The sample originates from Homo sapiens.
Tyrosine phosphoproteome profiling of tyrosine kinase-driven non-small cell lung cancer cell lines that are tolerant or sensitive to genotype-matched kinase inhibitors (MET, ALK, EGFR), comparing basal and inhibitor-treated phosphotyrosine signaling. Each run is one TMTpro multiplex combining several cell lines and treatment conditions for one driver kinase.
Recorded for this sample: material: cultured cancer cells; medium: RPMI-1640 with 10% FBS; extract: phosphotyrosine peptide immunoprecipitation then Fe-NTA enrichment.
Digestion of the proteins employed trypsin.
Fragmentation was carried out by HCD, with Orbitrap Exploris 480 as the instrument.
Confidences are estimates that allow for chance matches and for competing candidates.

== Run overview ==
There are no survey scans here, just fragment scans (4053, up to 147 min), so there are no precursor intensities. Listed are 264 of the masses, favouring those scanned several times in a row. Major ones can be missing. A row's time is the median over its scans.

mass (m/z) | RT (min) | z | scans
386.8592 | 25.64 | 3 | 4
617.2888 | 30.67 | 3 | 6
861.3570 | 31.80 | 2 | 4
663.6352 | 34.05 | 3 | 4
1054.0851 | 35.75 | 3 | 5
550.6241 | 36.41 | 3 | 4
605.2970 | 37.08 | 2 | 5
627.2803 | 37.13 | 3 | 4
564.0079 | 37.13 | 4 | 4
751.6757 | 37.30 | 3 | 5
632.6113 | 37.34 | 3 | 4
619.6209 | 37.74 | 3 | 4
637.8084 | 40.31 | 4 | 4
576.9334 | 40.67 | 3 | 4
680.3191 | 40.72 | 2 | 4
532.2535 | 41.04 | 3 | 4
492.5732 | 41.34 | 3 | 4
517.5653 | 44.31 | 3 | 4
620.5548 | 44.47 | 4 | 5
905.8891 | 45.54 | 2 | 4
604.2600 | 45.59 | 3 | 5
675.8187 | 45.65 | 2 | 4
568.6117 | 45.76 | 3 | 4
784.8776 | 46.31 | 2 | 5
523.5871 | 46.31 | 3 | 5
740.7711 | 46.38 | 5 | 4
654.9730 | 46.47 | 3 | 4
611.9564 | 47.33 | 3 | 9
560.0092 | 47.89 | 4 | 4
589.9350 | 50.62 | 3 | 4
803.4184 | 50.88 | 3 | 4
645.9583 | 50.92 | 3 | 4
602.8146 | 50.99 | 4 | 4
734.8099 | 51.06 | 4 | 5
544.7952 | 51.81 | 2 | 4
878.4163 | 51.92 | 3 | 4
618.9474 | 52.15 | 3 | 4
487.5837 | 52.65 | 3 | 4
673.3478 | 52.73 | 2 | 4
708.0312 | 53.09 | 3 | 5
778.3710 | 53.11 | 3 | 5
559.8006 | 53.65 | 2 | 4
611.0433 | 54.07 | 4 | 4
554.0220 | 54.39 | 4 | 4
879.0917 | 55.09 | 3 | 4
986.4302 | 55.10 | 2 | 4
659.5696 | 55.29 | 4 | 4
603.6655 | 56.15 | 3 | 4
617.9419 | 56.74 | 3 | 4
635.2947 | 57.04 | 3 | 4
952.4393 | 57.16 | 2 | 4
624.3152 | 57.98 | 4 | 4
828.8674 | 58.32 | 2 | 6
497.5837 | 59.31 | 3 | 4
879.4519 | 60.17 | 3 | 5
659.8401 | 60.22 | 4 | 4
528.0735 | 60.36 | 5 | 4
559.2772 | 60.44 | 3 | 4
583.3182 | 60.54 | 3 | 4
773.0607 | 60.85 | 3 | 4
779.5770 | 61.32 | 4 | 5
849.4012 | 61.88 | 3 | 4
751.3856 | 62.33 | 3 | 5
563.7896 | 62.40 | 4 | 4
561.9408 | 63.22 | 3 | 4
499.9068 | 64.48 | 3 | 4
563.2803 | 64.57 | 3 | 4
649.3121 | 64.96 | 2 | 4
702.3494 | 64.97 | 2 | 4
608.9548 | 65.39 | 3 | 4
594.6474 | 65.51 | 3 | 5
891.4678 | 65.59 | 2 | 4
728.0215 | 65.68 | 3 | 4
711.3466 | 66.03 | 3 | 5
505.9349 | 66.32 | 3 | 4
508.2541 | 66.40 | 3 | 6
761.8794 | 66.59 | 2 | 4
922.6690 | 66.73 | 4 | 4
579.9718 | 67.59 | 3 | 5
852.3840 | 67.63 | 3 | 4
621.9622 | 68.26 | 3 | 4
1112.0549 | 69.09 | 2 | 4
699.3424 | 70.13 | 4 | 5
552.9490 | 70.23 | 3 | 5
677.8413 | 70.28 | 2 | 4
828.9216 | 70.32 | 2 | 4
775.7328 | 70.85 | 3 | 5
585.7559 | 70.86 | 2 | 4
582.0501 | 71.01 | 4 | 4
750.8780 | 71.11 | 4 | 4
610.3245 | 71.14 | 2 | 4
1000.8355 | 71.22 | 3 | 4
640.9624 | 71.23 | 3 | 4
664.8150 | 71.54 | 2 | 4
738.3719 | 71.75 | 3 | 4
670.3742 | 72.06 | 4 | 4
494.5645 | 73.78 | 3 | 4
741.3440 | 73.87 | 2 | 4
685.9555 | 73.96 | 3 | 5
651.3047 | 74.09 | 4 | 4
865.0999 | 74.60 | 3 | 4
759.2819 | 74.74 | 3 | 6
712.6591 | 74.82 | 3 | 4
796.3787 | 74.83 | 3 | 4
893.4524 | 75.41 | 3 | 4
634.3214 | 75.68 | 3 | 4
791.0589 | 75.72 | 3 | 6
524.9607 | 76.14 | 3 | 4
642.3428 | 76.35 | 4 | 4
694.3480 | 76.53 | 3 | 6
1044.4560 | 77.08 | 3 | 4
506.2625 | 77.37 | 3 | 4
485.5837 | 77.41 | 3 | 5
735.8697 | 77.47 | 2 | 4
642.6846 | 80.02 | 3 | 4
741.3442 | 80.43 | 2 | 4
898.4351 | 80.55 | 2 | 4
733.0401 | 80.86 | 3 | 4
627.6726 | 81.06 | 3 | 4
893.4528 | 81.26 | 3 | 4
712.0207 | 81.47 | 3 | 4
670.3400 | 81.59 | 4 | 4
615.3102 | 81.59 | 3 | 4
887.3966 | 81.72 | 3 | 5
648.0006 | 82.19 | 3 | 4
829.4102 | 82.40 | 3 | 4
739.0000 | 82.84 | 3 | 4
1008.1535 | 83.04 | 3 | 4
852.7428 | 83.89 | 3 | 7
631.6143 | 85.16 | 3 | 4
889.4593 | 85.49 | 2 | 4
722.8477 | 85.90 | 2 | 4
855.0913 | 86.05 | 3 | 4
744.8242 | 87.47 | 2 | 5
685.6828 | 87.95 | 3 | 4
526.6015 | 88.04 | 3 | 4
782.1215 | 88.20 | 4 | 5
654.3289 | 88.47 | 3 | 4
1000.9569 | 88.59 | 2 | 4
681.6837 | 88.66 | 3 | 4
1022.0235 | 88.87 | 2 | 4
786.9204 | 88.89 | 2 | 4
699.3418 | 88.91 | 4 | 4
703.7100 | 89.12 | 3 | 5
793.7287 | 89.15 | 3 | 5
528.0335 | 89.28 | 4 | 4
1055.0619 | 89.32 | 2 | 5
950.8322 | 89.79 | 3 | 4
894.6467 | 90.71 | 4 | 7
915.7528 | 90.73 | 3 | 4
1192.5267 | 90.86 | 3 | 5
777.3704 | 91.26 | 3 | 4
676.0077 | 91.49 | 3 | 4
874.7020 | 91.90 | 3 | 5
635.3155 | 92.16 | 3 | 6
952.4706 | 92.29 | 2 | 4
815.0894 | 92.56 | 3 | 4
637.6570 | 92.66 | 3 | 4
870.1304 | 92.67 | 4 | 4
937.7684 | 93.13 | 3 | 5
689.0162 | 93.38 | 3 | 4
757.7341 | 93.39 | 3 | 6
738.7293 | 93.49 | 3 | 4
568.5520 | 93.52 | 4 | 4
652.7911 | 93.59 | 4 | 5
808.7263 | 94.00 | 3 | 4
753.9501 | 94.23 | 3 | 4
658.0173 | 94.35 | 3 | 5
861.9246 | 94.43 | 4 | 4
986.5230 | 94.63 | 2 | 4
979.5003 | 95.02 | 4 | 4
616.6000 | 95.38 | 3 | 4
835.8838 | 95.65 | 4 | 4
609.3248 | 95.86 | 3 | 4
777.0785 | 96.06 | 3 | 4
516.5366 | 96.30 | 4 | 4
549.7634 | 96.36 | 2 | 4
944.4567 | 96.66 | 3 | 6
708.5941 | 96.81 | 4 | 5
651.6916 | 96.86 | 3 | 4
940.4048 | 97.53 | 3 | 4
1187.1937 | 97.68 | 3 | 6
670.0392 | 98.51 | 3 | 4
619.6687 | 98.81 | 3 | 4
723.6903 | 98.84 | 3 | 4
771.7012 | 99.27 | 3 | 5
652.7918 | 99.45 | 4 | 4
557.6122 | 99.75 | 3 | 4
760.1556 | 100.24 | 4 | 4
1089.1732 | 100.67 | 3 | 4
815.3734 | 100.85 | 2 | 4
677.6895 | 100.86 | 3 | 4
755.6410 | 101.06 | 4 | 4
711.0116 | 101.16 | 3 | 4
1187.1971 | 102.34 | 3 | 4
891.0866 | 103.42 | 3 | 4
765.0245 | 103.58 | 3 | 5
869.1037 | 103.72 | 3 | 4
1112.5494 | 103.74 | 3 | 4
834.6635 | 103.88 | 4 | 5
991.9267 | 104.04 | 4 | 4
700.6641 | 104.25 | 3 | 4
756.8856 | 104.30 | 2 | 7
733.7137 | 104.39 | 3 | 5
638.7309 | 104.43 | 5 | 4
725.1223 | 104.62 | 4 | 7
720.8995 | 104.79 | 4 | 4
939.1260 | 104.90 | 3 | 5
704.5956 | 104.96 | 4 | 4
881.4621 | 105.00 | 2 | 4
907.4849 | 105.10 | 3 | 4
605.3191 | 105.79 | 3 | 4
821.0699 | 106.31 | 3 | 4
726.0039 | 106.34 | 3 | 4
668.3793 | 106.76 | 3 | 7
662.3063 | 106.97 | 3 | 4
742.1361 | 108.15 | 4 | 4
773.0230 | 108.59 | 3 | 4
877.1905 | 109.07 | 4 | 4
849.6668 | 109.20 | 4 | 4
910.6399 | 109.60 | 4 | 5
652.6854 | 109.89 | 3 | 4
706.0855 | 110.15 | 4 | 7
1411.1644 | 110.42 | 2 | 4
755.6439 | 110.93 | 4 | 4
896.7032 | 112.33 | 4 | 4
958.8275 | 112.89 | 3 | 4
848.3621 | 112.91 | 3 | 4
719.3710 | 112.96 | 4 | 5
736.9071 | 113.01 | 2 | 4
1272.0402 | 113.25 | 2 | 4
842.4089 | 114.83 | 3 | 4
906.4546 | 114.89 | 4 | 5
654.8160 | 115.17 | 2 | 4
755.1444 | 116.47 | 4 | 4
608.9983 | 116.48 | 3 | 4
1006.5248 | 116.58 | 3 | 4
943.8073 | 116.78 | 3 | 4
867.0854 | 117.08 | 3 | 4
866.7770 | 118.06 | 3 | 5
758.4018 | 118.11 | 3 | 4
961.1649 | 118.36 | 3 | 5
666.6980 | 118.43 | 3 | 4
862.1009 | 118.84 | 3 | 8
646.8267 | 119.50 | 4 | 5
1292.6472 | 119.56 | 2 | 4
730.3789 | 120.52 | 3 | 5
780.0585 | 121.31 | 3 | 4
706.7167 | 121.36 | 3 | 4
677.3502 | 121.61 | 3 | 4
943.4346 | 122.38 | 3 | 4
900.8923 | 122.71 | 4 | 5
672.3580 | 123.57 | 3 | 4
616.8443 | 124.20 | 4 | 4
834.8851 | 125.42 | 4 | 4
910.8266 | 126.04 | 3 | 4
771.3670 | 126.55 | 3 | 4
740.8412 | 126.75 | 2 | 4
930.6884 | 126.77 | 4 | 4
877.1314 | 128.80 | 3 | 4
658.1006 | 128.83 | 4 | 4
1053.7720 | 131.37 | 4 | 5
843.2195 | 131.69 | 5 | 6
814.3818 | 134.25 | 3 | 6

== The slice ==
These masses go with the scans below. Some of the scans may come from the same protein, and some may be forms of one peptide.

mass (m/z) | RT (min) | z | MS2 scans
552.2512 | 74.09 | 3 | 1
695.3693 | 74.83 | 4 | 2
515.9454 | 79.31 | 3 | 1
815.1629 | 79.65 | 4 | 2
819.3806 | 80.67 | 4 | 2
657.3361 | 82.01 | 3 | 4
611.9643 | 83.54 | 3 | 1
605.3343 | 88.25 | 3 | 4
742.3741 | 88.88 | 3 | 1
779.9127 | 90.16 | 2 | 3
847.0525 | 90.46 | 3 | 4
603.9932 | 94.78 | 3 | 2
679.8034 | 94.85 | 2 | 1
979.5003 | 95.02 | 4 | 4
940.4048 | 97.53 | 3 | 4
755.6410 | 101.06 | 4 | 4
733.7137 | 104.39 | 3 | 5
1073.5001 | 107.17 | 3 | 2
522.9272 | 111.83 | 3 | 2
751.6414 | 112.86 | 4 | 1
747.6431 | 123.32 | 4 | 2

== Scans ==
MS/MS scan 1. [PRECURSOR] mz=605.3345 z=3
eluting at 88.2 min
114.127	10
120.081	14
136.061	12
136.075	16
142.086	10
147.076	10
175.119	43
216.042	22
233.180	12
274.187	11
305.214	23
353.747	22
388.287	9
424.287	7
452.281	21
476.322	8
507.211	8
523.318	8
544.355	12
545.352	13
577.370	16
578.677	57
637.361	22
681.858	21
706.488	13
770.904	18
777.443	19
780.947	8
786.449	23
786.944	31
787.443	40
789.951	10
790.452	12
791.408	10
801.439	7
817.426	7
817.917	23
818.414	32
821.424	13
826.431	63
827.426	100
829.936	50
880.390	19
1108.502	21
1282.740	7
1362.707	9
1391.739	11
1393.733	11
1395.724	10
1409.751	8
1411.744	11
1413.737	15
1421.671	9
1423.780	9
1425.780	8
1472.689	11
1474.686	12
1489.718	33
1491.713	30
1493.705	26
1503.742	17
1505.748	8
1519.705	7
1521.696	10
Assignments: y1+ (175.12), y2+ (274.19), y3+ (706.49), y3++ (353.75), y8+ (1362.71), y8++ (681.86), b1+ (452.28), b2+ (523.32), b3+ (637.36), b4+ (880.39), b6+ (1108.50), b7++ (770.90), a1+ (424.29), immonium F (120.08), immonium Y (136.08), immonium Y(ph) (216.04), tag ion (305.21)
Suggested sequence: [TMTpro]-FANY[Phospho]IDK[TMTpro]VR [near certain]
Source protein: Vimentin (VIM, P08670)

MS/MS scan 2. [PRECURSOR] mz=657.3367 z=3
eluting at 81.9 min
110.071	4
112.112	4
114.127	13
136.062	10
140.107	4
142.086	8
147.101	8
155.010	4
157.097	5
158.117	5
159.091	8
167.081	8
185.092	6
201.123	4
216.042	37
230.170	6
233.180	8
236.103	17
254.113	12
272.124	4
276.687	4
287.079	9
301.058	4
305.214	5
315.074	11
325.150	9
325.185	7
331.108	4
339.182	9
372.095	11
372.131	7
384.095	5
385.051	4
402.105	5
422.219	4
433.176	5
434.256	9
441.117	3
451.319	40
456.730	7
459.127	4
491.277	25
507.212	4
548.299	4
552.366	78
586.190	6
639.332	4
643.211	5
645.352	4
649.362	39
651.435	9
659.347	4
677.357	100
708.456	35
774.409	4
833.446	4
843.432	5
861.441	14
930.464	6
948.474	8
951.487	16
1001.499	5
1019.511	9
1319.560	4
Assignments: y1+ (451.32), y2+ (552.37), y2++ (276.69), y3+ (651.44), y4+ (708.46), y5+ (951.49), b1+ (434.26), b2+ (491.28), b3+ (677.36), b4+ (774.41), b5+ (861.44), b6+ (948.47), b7+ (1019.51), b9+ (1319.56), b3-H2O+ (659.35), b5-H2O+ (843.43), b6-H2O+ (930.46), b7-H2O+ (1001.50), a3+ (649.36), a5+ (833.45), int GV (157.10), int PS-H2O (167.08), int PS (185.09), int VT (201.12), int PSS-H2O (254.11), int PSS (272.12), int AY[Phospho]-CO (287.08), int Y[Phospho]G (301.06), int AY[Phospho] (315.07), int AY[Phospho]G (372.10), int SAY[Phospho]-H2O (384.10), int SAY[Phospho] (402.11), int SAY[Phospho]G (459.13), int PSSAY[Phospho] (586.19), int PSSAY[Phospho]G (643.21), immonium W (159.09), immonium Y(ph) (216.04), tag ion (305.21)
Suggested sequence: [TMTpro]-EGWPSSAY[Phospho]GVTK[TMTpro] [near certain]
Source protein: Carbonyl reductase [NADPH] 1 (CBR1, P16152)

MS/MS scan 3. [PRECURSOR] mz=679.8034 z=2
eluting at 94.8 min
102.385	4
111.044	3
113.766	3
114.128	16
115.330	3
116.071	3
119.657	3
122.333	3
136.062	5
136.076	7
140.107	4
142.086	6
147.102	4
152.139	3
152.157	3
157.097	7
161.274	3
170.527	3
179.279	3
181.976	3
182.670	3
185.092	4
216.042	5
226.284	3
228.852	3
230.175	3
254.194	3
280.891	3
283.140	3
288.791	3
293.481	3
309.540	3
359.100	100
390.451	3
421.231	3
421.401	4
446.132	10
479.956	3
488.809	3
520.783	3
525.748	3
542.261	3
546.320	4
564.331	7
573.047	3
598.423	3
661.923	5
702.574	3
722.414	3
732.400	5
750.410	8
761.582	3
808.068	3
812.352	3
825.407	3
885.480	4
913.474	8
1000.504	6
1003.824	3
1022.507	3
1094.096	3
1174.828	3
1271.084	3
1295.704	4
Assignments: y2+ (359.10), y3+ (446.13), b3+ (564.33), b4+ (750.41), b5+ (913.47), b6+ (1000.50), b3-H2O+ (546.32), b4-H2O+ (732.40), a4+ (722.41), a5+ (885.48), int SP-CO (157.10), int SP (185.09), immonium Y (136.08), immonium Y(ph) (216.04)
Suggested sequence: [TMTpro]-ATSWYSPY[Phospho] [near certain]
Source protein: Polyadenylate-binding protein 2 (PABPN1, Q86U42) (or a close relative)

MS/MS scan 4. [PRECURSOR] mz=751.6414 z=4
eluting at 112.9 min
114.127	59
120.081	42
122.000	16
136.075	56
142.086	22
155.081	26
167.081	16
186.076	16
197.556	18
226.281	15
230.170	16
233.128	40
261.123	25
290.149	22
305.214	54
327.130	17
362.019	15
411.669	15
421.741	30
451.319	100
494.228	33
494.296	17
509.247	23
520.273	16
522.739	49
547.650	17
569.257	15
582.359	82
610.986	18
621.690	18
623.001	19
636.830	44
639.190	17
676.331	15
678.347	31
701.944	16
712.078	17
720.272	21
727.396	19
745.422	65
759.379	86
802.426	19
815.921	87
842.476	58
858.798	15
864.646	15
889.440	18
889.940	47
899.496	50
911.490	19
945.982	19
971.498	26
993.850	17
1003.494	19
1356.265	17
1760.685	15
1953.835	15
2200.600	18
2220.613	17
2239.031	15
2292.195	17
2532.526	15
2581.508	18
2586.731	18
Assignments: y1+ (451.32), y2+ (582.36), y3+ (745.42), y4+ (842.48), y4++ (421.74), y5+ (899.50), b4++ (636.83), b7++ (759.38), b8++ (815.92), b9++ (889.44), b10++ (945.98), b11++ (1003.49), b5-H2O++ (678.35), int GP (155.08), int PY-CO (233.13), int PY (261.12), immonium Y (136.08), tag ion (305.21)
Suggested sequence: [TMTpro]-YY[Phospho]K[TMTpro]ETSGLM[Oxidation]LDVGPYMK[TMTpro] [likely]; [TMTpro]-Y[Phospho]YK[TMTpro]ETSGLM[Oxidation]LDVGPYMK[TMTpro] [long shot]
The fragments leave the site open.
Source protein: Phospholysine phosphohistidine inorganic pyrophosphate phosphatase (LHPP, Q9H008)

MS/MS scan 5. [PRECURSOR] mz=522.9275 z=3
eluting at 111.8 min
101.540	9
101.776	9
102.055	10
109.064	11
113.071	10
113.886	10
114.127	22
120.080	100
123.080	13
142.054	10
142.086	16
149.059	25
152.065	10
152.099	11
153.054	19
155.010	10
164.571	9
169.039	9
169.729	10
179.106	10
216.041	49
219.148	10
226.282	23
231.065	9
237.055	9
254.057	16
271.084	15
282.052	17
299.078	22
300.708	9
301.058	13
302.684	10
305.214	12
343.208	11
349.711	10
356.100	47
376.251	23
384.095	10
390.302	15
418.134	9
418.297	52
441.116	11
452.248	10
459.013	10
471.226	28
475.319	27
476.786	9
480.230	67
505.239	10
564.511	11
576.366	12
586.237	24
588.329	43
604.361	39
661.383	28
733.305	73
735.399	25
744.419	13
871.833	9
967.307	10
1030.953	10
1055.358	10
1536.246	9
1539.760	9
Assignments: y3+ (343.21), y4+ (586.24), y5+ (733.31), b1+ (376.25), b3+ (588.33), b4+ (735.40), immonium F (120.08), immonium Y(ph) (216.04), tag ion (305.21)
Suggested sequence: [TMTpro]-APDFVFY[Phospho]APR [near certain]
Source protein: Ezrin (EZR, P15311) (or a close relative)

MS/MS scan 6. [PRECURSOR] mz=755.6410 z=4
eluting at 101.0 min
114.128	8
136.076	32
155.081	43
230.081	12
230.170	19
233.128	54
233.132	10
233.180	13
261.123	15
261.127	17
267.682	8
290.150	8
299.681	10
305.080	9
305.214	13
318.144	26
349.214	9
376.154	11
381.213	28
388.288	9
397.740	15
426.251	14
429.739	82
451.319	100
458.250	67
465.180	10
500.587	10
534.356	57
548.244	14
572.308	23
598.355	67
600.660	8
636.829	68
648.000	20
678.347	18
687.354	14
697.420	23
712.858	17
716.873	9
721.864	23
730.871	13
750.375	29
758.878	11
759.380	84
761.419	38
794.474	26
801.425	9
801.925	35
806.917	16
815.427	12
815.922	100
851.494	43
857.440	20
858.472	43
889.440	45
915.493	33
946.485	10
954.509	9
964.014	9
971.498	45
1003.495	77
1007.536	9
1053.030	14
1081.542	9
Assignments: y1+ (451.32), y2+ (598.36), y2++ (299.68), y3+ (761.42), y3++ (381.21), y4+ (858.47), y4++ (429.74), y5+ (915.49), y5++ (458.25), b1+ (548.24), b3++ (572.31), b4++ (636.83), b5++ (687.35), b6++ (730.87), b7++ (759.38), b8++ (815.92), b9++ (889.44), b11++ (1003.50), b12++ (1053.03), b13++ (1081.54), y2-CH4SO+ (534.36), y2-CH4SO++ (267.68), y3-CH4SO+ (697.42), y3-CH4SO++ (349.21), y4-CH4SO+ (794.47), y4-CH4SO++ (397.74), y5-CH4SO+ (851.49), y5-CH4SO++ (426.25), b5-H2O++ (678.35), b6-H2O++ (721.86), b7-H2O++ (750.38), b8-H2O++ (806.92), int GP (155.08), int PY-CO (233.13), int LM[Oxidation]-CO (233.13), int PY (261.12), int LM[Oxidation] (261.13), int GPY (318.14), int M[Oxidation]LD (376.15), int GPYM[Oxidation] (465.18), immonium Y (136.08), tag ion (305.21)
Suggested sequence: [TMTpro]-Y[Phospho]YK[TMTpro]ETSGLM[Oxidation]LDVGPYM[Oxidation]K[TMTpro] [very likely]; [TMTpro]-YY[Phospho]K[TMTpro]ETSGLM[Oxidation]LDVGPYM[Oxidation]K[TMTpro] [long shot]
The fragments leave the site open.
Source protein: Phospholysine phosphohistidine inorganic pyrophosphate phosphatase (LHPP, Q9H008)

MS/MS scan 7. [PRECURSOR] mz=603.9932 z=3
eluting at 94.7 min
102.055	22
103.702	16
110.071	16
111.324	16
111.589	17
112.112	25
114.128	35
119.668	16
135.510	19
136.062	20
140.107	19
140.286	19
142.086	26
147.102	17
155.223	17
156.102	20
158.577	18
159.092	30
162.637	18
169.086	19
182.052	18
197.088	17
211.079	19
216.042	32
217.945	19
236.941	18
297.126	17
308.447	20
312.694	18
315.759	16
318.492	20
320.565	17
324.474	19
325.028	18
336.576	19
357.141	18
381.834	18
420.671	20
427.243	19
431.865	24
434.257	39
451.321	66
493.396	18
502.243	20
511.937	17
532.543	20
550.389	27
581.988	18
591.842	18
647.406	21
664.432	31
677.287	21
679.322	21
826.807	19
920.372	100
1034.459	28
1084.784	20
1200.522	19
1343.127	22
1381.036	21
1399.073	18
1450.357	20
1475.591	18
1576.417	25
Assignments: y1+ (451.32), y2+ (550.39), y3+ (664.43), b1+ (434.26), b2+ (677.29), b4+ (920.37), y3-NH3+ (647.41), immonium E (102.06), immonium Y(ph) (216.04)
Suggested sequence: [TMTpro]-EY[Phospho]QDLLNVK[TMTpro] [near certain]
Source protein: Vimentin (VIM, P08670) (or a close relative)

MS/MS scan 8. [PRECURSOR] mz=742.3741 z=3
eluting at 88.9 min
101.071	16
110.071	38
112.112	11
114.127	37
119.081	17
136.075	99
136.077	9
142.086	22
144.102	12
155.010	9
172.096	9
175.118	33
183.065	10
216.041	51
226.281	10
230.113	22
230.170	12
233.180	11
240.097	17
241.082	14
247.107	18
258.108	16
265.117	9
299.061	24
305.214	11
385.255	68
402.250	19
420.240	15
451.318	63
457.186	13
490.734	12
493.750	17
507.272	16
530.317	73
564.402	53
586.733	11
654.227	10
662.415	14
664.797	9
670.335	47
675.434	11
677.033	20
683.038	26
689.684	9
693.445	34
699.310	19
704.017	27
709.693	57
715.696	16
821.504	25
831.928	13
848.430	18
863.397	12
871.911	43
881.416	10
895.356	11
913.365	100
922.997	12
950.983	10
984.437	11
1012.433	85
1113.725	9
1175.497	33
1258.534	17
Assignments: y1+ (451.32), y2+ (564.40), y3+ (693.45), y4+ (821.50), b1+ (420.24), b2+ (507.27), b3+ (670.34), b4+ (913.37), b5+ (1012.43), b6+ (1175.50), y3-H2O+ (675.43), y4-H2O++ (402.25), b4-H2O+ (895.36), b7-H2O+ (1258.53), a5+ (984.44), immonium Q (101.07), immonium Y (136.08), immonium Y(ph) (216.04), tag ion (305.21)
Suggested sequence: [TMTpro]-DSYY[Phospho]VYTQQELK[TMTpro] [near certain]
Source protein: Dedicator of cytokinesis protein 5 (DOCK5, Q9H7D0)

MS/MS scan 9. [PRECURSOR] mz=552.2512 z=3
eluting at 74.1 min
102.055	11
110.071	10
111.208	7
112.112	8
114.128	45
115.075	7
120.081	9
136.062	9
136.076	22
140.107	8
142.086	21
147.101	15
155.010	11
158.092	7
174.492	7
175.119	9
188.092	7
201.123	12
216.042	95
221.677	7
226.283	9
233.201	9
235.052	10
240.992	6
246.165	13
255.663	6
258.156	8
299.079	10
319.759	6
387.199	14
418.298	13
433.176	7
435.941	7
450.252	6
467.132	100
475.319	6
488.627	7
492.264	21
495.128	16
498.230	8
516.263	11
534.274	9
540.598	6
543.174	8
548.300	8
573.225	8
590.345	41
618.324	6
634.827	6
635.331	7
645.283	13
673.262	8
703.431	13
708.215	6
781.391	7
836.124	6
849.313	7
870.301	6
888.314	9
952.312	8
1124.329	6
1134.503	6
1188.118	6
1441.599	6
Assignments: y1+ (175.12), y6+ (952.31), b1+ (418.30), b2+ (475.32), b3+ (590.35), b4+ (703.43), y1-NH3+ (158.09), y2-CH4SO+ (258.16), y3-CH4SO+ (387.20), y5-CH4SO+ (645.28), y6-CH4SO+ (888.31), immonium E (102.06), immonium Y (136.08), immonium Y(ph) (216.04)
Suggested sequence: [TMTpro]-LGDLY[Phospho]EEEM[Oxidation]R [very likely]
Source protein: Vimentin (VIM, P08670)

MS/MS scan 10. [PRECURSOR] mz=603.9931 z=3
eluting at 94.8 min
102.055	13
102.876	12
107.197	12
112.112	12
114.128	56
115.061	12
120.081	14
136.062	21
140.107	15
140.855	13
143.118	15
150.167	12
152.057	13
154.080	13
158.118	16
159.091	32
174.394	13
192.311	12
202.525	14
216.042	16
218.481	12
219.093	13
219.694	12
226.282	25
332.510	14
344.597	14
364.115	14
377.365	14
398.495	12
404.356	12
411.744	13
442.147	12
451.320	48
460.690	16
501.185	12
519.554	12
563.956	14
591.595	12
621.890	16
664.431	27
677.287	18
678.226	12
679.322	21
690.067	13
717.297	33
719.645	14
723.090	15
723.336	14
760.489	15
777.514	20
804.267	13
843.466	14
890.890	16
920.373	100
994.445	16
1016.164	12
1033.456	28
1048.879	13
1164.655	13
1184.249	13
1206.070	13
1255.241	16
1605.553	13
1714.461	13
The same precursor as scan 7 and at about the same time. The peaks in common include that scan's b2+, b4+, y1+ and y3+.
Assignments: y1+ (451.32), y3+ (664.43), y4+ (777.51), b2+ (677.29), b4+ (920.37), b5+ (1033.46), y4-NH3+ (760.49), immonium E (102.06), immonium Y(ph) (216.04)
Suggested sequence: [TMTpro]-EY[Phospho]QDLLNVK[TMTpro] [near certain]
Source protein: Vimentin (VIM, P08670) (or a close relative)

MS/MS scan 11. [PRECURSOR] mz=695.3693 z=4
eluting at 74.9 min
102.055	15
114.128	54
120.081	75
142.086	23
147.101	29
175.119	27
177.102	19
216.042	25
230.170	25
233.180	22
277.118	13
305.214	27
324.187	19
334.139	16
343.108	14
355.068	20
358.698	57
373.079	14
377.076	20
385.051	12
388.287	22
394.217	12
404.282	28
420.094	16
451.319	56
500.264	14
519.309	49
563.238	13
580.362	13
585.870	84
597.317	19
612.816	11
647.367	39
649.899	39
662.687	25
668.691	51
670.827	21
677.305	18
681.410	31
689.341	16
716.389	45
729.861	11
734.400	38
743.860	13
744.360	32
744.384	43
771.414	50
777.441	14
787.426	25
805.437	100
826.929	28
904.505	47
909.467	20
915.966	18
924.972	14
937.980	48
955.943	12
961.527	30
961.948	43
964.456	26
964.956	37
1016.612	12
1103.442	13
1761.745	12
Assignments: y1+ (451.32), y2+ (580.36), y3+ (681.41), y5++ (585.87), y6++ (649.90), y7++ (771.41), y9++ (909.47), y10++ (937.98), b1+ (404.28), b2+ (519.31), b3+ (647.37), b4+ (734.40), b5+ (805.44), b6+ (904.51), b7+ (961.53), y8-H2O++ (826.93), b4-H2O+ (716.39), b5-H2O+ (787.43), a5+ (777.44), int FE (277.12), int GFE (334.14), int EY[Phospho]-H2O (355.07), int EY[Phospho] (373.08), immonium E (102.06), immonium F (120.08), immonium Y(ph) (216.04), tag ion (305.21)
Suggested sequence: [TMTpro]-VDQSAVGFEY[Phospho]QGK[TMTpro]TEK[TMTpro] [near certain]
Source protein: Src substrate cortactin (CTTN, Q14247)

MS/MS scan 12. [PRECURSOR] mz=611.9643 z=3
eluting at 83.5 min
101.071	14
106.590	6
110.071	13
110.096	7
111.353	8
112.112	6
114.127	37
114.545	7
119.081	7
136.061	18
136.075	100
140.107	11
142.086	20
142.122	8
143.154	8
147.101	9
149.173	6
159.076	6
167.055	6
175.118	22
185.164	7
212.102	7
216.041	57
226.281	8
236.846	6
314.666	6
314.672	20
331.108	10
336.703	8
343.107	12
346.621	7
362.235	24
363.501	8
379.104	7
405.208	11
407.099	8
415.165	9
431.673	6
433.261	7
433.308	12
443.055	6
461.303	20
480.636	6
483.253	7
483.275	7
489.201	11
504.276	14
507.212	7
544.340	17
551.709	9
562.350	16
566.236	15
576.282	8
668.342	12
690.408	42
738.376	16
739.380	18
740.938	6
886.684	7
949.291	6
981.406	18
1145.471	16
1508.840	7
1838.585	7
Assignments: y1+ (175.12), y3+ (405.21), y4+ (504.28), y6+ (738.38), y7+ (981.41), b1+ (362.24), b2+ (461.30), b3+ (562.35), b4+ (690.41), b3-H2O+ (544.34), a2+ (433.31), immonium Q (101.07), immonium Y (136.08), immonium Y(ph) (216.04)
Suggested sequence: [TMTpro]-GVTQYY[Phospho]AYVTER [very likely]
Source protein: Probable ATP-dependent RNA helicase DDX6 (DDX6, P26196)

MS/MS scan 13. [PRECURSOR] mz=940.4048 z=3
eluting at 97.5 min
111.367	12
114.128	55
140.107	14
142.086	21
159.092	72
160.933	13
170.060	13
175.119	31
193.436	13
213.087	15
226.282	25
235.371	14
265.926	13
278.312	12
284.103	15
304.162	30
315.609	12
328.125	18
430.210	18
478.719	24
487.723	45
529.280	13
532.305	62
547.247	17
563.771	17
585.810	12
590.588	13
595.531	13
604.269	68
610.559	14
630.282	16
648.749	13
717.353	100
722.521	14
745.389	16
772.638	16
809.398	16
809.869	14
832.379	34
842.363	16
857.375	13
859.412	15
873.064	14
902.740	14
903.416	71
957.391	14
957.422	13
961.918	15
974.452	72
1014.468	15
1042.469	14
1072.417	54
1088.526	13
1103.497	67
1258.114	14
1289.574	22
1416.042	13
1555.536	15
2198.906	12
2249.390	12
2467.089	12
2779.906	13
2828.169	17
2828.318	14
Assignments: y1+ (175.12), y2+ (304.16), y4+ (547.25), y5+ (604.27), y6+ (717.35), y7+ (832.38), y8+ (903.42), y9+ (974.45), y10+ (1103.50), y11+ (1289.57), b3+ (630.28), b5+ (842.36), b6+ (957.39), b7+ (1072.42), y9-NH3+ (957.42), b3-H3PO4+ (532.31), b6-H3PO4+ (859.41), b18-NH3+ (2198.91), int PD (213.09), immonium W (159.09)
Suggested sequence: [TMTpro]-SAS[Phospho]PDDDLGSSNWEAADLGNEER [very likely]; [TMTpro]-S[Phospho]ASPDDDLGSSNWEAADLGNEER [long shot]
The fragments leave the site open.
Source protein: Small acidic protein (SMAP, O00193)

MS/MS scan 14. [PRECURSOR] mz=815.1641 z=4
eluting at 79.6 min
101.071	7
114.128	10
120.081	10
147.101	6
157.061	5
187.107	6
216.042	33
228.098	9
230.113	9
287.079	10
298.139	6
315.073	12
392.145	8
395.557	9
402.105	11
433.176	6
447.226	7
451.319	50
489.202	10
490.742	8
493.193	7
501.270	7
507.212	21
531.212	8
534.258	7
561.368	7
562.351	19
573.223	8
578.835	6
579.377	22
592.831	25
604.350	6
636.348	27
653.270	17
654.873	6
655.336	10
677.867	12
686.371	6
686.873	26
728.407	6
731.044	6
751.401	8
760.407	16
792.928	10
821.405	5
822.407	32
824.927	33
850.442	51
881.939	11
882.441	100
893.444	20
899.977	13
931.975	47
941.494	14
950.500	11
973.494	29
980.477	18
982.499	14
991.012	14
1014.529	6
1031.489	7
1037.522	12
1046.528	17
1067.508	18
Assignments: y1+ (451.32), y2+ (579.38), y3+ (822.41), y4+ (893.44), y4++ (447.23), y5+ (980.48), y5++ (490.74), y6+ (1067.51), y6++ (534.26), b5++ (592.83), b6++ (636.35), b7++ (686.87), b8++ (760.41), b9++ (824.93), b10++ (882.44), b11++ (931.98), b12++ (982.50), b13++ (1046.53), y2-H2O+ (561.37), y2-NH3+ (562.35), b7-H2O++ (677.87), b8-H2O++ (751.40), b12-H2O++ (973.49), b13-H2O++ (1037.52), int VS (187.11), int TQ (230.11), int AY[Phospho]-CO (287.08), int AY[Phospho] (315.07), int FED (392.15), int SAY[Phospho] (402.11), int TFED (493.19), immonium Q (101.07), immonium F (120.08), immonium Y(ph) (216.04)
Suggested sequence: [TMTpro]-M[Oxidation]DK[TMTpro]NASTFEDVTQVSSAY[Phospho]QK[TMTpro] [near certain]
Source protein: Src substrate cortactin (CTTN, Q14247)

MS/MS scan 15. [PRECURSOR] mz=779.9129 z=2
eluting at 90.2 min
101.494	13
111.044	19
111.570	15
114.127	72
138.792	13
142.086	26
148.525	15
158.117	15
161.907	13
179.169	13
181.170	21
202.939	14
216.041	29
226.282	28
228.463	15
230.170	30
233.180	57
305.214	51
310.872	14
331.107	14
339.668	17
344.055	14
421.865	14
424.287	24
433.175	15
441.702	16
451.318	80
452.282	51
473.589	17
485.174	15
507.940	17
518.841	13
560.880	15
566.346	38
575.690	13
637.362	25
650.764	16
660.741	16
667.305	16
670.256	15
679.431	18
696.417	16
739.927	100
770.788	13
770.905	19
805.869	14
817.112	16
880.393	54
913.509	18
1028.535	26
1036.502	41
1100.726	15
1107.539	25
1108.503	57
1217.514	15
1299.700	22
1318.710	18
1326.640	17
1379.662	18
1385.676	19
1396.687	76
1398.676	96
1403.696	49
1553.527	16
Against scan 1, the neutral mass is about 255.17 Da lighter. The peaks in common include scan 1's b1+, b3+, b4+ and b6+. Shifted by that mass: scan 1's y3+ to 451.32 (y1+ here), y8+ to 1107.54 (y6+ here).
Assignments: y1+ (451.32), y2+ (566.35), y3+ (679.43), y5+ (1036.50), y6+ (1107.54), b1+ (452.28), b3+ (637.36), b4+ (880.39), b6+ (1108.50), a1+ (424.29), p-H2O++ (770.91), immonium Y(ph) (216.04), tag ion (305.21)
Suggested sequence: [TMTpro]-FANY[Phospho]IDK[TMTpro] [near certain]
Source protein: Vimentin (VIM, P08670)

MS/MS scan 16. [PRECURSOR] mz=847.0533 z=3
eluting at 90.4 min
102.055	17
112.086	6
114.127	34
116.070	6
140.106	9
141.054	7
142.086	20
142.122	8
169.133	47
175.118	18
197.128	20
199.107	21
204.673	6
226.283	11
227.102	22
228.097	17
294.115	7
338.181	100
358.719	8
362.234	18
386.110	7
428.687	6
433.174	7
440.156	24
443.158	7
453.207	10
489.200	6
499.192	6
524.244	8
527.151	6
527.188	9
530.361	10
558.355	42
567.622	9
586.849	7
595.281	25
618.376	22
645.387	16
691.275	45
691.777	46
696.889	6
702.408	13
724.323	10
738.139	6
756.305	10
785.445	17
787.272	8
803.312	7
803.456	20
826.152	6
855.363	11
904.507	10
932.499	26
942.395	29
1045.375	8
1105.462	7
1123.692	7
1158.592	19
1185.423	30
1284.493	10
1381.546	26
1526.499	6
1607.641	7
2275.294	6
Assignments: y1+ (175.12), y2+ (338.18), y3+ (453.21), y4+ (524.24), y5+ (595.28), y6+ (724.32), y7+ (855.36), y8+ (942.40), y9+ (1185.42), y10+ (1284.49), y11+ (1381.55), y11++ (691.28), y13+ (1607.64), b1+ (362.23), b3+ (558.36), b4+ (645.39), b5+ (702.41), b6+ (803.46), b7+ (932.50), b9+ (1158.59), b6-H2O+ (785.45), a3+ (530.36), a7+ (904.51), int PV-CO (169.13), int PV (197.13), int EP-CO (199.11), int EP (227.10), int PVY[Phospho] (440.16), int PVY[Phospho]S (527.19), int PVY[Phospho]SME (787.27), immonium E (102.06), immonium R-NH3 (112.09), y11++ isotope (691.78)
Suggested sequence: [TMTpro]-GPVSGTEPEPVY[Phospho]SMEAADYR [near certain]
Source protein: Src substrate cortactin (CTTN, Q14247)

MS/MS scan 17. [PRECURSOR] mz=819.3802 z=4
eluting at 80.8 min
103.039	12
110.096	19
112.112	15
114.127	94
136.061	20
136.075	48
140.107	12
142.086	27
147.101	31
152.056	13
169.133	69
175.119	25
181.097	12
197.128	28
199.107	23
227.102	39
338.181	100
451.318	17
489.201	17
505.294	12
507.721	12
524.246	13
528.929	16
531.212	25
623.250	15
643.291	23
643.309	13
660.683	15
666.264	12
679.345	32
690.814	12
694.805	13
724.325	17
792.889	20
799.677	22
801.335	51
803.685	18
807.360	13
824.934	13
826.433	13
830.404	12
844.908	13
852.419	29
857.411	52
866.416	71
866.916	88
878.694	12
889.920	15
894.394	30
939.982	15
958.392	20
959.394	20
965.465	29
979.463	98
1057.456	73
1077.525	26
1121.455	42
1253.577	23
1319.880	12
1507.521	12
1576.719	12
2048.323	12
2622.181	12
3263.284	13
Against scan 16, the neutral mass is about 735.35 Da heavier. Recurring here: that scan's y1+, y2+, y4+ and y6+.
Assignments: y1+ (175.12), y2+ (338.18), y4+ (524.25), y6+ (724.33), y8+ (958.39), y9+ (1121.46), b2+ (505.29), b9++ (679.35), b13++ (866.42), b15++ (979.46), b17++ (1077.53), y7-CH4SO+ (807.36), y8-CH4SO+ (894.39), y9-CH4SO+ (1057.46), y11-CH4SO+ (1253.58), b12-H2O++ (792.89), b13-H2O++ (857.41), immonium Y (136.08), b13++ isotope (866.92), y8+ isotope (959.39)
Suggested sequence: [TMTpro]-AELSY[Phospho]RGPVSGTEPEPVYSM[Oxidation]EAADYR [very likely]
Source protein: Src substrate cortactin (CTTN, Q14247)

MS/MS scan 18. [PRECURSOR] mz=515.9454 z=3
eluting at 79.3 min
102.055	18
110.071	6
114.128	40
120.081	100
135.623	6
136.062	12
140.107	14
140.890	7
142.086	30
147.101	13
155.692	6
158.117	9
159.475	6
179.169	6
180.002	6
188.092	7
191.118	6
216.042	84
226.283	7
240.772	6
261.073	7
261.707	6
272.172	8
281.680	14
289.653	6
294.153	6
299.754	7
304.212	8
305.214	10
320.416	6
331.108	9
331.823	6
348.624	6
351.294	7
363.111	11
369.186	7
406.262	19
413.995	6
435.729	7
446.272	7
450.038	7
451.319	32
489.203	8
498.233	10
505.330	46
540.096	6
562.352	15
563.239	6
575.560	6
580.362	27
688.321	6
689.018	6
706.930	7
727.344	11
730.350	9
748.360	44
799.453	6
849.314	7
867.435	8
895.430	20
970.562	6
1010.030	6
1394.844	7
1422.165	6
Assignments: y1+ (451.32), y2+ (580.36), b1+ (406.26), b2+ (505.33), b3+ (748.36), b4+ (895.43), y2-H2O+ (562.35), y2-H2O++ (281.68), b3-H2O+ (730.35), a4+ (867.44), immonium E (102.06), immonium F (120.08), immonium Y(ph) (216.04), tag ion (305.21)
Suggested sequence: [TMTpro]-TVY[Phospho]FAEK[TMTpro] [near certain]
Source protein: Cysteine-rich protein 2 (CRIP2, P52943)

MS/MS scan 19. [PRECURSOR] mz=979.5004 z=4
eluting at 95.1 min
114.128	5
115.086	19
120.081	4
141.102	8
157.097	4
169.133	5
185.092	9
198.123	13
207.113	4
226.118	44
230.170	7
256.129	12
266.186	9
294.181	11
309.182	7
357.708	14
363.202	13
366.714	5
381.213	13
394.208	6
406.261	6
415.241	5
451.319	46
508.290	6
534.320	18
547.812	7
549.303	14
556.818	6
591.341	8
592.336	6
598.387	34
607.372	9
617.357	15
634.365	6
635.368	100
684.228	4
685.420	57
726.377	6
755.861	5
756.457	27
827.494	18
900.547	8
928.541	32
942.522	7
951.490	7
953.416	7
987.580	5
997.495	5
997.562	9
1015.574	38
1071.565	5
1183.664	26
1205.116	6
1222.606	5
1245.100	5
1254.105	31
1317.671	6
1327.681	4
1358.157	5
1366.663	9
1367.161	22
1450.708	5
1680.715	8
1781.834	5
Assignments: y1+ (451.32), y2+ (598.39), y3+ (685.42), y4+ (756.46), y5+ (827.49), y6+ (942.52), y7+ (1071.57), y10++ (755.86), y13+ (1781.83), y19++ (1254.11), y21++ (1366.66), y23++ (1450.71), b1+ (406.26), b2+ (534.32), b3+ (635.37), b6+ (928.54), b7+ (1015.57), b9+ (1183.66), y19-H2O++ (1245.10), y21-NH3++ (1358.16), b3-H2O+ (617.36), b7-H2O+ (997.56), a3+ (607.37), a6+ (900.55), a7+ (987.58), int SP-CO (157.10), int SP (185.09), int PQ-CO (198.12), int PQ (226.12), int SPA (256.13), int PPV (294.18), int PPVS (381.21), int PAPQ (394.21), int PPVSPA (549.30), int PVY[Phospho]ED (684.23), int PTEERL (726.38), immonium F (120.08), y21++ isotope (1367.16)
Suggested sequence: [TMTpro]-TQTPPVSPAPQPTEERLPSSPVY[Phospho]EDAASFK[TMTpro] [very likely]; [TMTpro]-TQTPPVSPAPQPTEERLPSS[Phospho]PVYEDAASFK[TMTpro] [long shot]
The fragments leave the site open.
Source protein: Src substrate cortactin (CTTN, Q14247)

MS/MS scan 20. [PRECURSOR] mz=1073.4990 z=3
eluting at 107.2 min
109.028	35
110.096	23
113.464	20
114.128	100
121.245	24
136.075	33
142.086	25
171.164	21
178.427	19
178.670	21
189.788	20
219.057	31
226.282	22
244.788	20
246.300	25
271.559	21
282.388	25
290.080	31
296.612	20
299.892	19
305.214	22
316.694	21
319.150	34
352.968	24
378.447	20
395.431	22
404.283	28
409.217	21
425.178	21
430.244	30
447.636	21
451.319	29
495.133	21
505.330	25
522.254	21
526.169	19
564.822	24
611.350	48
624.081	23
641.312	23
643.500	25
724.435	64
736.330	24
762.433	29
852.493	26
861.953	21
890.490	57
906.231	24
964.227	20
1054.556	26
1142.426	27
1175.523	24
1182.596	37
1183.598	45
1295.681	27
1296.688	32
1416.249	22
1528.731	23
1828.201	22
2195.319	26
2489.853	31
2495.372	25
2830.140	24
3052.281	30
Assignments: y1+ (451.32), y2+ (611.35), y3+ (724.44), y4+ (852.49), b1+ (404.28), b2+ (505.33), b4+ (762.43), b5+ (890.49), b7+ (1182.60), b8+ (1295.68), immonium Y (136.08), tag ion (305.21), b7+ isotope (1183.60), b8+ isotope (1296.69)
Suggested sequence: [TMTpro]-VTQEQYELY[Phospho]C[Carbamidomethyl]EM[Oxidation]GSTFQLC[Carbamidomethyl]K[TMTpro] [likely]; [TMTpro]-VTQEQYELYC[Carbamidomethyl]EM[Oxidation]GS[Phospho]TFQLC[Carbamidomethyl]K[TMTpro] [long shot]; [TMTpro]-VTQEQYELYC[Carbamidomethyl]EM[Oxidation]GST[Phospho]FQLC[Carbamidomethyl]K[TMTpro] [long shot]
The fragments leave the site open.
Source protein: E3 ubiquitin-protein ligase CBL (CBL, P22681) (or a close relative)

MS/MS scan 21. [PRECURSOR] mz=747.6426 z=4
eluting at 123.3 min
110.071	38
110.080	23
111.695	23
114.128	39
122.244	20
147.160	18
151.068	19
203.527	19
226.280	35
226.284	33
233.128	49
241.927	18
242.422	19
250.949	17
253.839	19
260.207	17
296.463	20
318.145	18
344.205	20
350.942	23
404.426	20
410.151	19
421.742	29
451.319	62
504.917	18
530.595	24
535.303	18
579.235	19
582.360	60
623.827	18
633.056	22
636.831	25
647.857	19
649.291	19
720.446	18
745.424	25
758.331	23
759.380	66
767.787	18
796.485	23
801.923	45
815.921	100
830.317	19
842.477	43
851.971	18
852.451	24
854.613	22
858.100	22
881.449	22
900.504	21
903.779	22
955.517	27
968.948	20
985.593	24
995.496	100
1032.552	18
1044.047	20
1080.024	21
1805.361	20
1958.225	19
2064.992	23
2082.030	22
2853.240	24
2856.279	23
Compared with scan 6, the neutral mass is about 31.99 Da lighter. Recurring here: scan 6's b4++, b7++, b8++ and y1+.
Assignments: y1+ (451.32), y2+ (582.36), y3+ (745.42), y4+ (842.48), y4++ (421.74), b4++ (636.83), b7++ (759.38), b8++ (815.92), b9++ (881.45), b11++ (995.50), int GPY (318.15)
Suggested sequence: [TMTpro]-YY[Phospho]K[TMTpro]ETSGLMLDVGPYMK[TMTpro] [likely]; [TMTpro]-Y[Phospho]YK[TMTpro]ETSGLMLDVGPYMK[TMTpro] [long shot]
The fragments leave the site open.
Source protein: Phospholysine phosphohistidine inorganic pyrophosphate phosphatase (LHPP, Q9H008)

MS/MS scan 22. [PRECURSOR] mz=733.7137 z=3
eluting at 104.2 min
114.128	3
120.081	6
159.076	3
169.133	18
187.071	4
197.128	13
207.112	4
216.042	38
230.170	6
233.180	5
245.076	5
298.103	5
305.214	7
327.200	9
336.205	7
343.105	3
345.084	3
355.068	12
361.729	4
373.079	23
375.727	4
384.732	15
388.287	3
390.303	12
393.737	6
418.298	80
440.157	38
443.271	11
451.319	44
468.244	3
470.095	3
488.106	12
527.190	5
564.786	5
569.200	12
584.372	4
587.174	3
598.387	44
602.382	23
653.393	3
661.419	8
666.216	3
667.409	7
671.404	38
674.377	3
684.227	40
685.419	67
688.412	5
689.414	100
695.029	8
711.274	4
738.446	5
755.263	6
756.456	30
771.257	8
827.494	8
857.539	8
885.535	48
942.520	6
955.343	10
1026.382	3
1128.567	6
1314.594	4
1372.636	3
Compared with scan 19, this peptide measures about 1715.85 Da lighter. Shared peaks include scan 19's y1+, y2+, y3+, y4+, y5+ and y6+.
Assignments: y1+ (451.32), y2+ (598.39), y3+ (685.42), y4+ (756.46), y5+ (827.49), y6+ (942.52), y8+ (1314.59), b1+ (418.30), b3+ (602.38), b4+ (689.41), b6+ (885.54), b7+ (1128.57), b9+ (1372.64), y3-H2O+ (667.41), y4-H2O+ (738.45), b3-H2O+ (584.37), b4-H2O+ (671.40), a1+ (390.30), a4+ (661.42), a6+ (857.54), int AS (159.08), int PV-CO (169.13), int DA (187.07), int PV (197.13), int ED (245.08), int VY[Phospho] (343.11), int Y[Phospho]E-CO (345.08), int Y[Phospho]E-H2O (355.07), int Y[Phospho]E (373.08), int PVY[Phospho] (440.16), int PSSPV (468.24), int Y[Phospho]ED-H2O (470.10), int Y[Phospho]ED (488.11), int SPVY[Phospho] (527.19), int PVY[Phospho]E (569.20), int VY[Phospho]ED (587.17), int PVY[Phospho]ED (684.23), int PSSPVY[Phospho] (711.27), int PVY[Phospho]EDA (755.26), immonium F (120.08), immonium Y(ph) (216.04), tag ion (305.21)
Suggested sequence: [TMTpro]-LPSSPVY[Phospho]EDAASFK[TMTpro] [near certain]
Source protein: Src substrate cortactin (CTTN, Q14247)

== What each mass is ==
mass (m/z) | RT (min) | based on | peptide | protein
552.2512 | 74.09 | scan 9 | [TMTpro]-LGDLY[Phospho]EEEM[Oxidation]R | VIM
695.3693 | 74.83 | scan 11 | [TMTpro]-VDQSAVGFEY[Phospho]QGK[TMTpro]TEK[TMTpro] | CTTN
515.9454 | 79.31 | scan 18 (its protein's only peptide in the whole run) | [TMTpro]-TVY[Phospho]FAEK[TMTpro] | CRIP2 (rests on one peptide)
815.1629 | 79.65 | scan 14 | [TMTpro]-M[Oxidation]DK[TMTpro]NASTFEDVTQVSSAY[Phospho]QK[TMTpro] | CTTN
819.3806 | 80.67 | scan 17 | [TMTpro]-AELSY[Phospho]RGPVSGTEPEPVYSM[Oxidation]EAADYR | CTTN
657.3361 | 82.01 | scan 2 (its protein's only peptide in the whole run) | [TMTpro]-EGWPSSAY[Phospho]GVTK[TMTpro] | CBR1 (rests on one peptide)
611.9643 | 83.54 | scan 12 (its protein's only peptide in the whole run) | [TMTpro]-GVTQYY[Phospho]AYVTER | DDX6 (rests on one peptide)
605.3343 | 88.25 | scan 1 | [TMTpro]-FANY[Phospho]IDK[TMTpro]VR | VIM
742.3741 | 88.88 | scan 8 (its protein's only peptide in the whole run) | [TMTpro]-DSYY[Phospho]VYTQQELK[TMTpro] | DOCK5 (rests on one peptide)
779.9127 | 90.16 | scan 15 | [TMTpro]-FANY[Phospho]IDK[TMTpro] | VIM
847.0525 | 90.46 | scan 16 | [TMTpro]-GPVSGTEPEPVY[Phospho]SMEAADYR | CTTN
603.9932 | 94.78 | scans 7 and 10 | [TMTpro]-EY[Phospho]QDLLNVK[TMTpro] | VIM (or a close relative)
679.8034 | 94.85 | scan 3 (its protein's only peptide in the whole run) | [TMTpro]-ATSWYSPY[Phospho] | PABPN1 (or a close relative) (rests on one peptide)
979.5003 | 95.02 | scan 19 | [TMTpro]-TQTPPVSPAPQPTEERLPSSPVY[Phospho]EDAASFK[TMTpro] (site uncertain) | CTTN
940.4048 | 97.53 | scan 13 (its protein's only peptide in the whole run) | [TMTpro]-SAS[Phospho]PDDDLGSSNWEAADLGNEER (site uncertain) | SMAP (rests on one peptide)
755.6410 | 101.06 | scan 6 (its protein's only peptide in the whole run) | [TMTpro]-Y[Phospho]YK[TMTpro]ETSGLM[Oxidation]LDVGPYM[Oxidation]K[TMTpro] (site uncertain) | LHPP (rests on one peptide)
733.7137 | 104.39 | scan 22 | [TMTpro]-LPSSPVY[Phospho]EDAASFK[TMTpro] | CTTN
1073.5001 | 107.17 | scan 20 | [TMTpro]-VTQEQYELY[Phospho]C[Carbamidomethyl]EM[Oxidation]GSTFQLC[Carbamidomethyl]K[TMTpro] (site uncertain) | CBL (or a close relative)
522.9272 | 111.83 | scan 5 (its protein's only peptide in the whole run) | [TMTpro]-APDFVFY[Phospho]APR | EZR (or a close relative) (rests on one peptide)
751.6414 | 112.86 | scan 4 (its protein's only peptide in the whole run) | [TMTpro]-YY[Phospho]K[TMTpro]ETSGLM[Oxidation]LDVGPYMK[TMTpro] (site uncertain) | LHPP (rests on one peptide)
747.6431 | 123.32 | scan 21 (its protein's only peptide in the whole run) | [TMTpro]-YY[Phospho]K[TMTpro]ETSGLMLDVGPYMK[TMTpro] (site uncertain) | LHPP (rests on one peptide)

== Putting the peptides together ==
- Scans 1, 7, 9, 10 and 15: 4 peptides of Vimentin (VIM, P08670). These scans cover residues 114-122, 146-155 and 382-390 of its 466 residues. 1 of the peptides could also come from a close relative.
- Scans 11, 14, 16, 17, 19 and 22: 6 peptides of Src substrate cortactin (CTTN, Q14247). These scans cover residues 132-147, 317-336 and 399-454 of its 550 residues.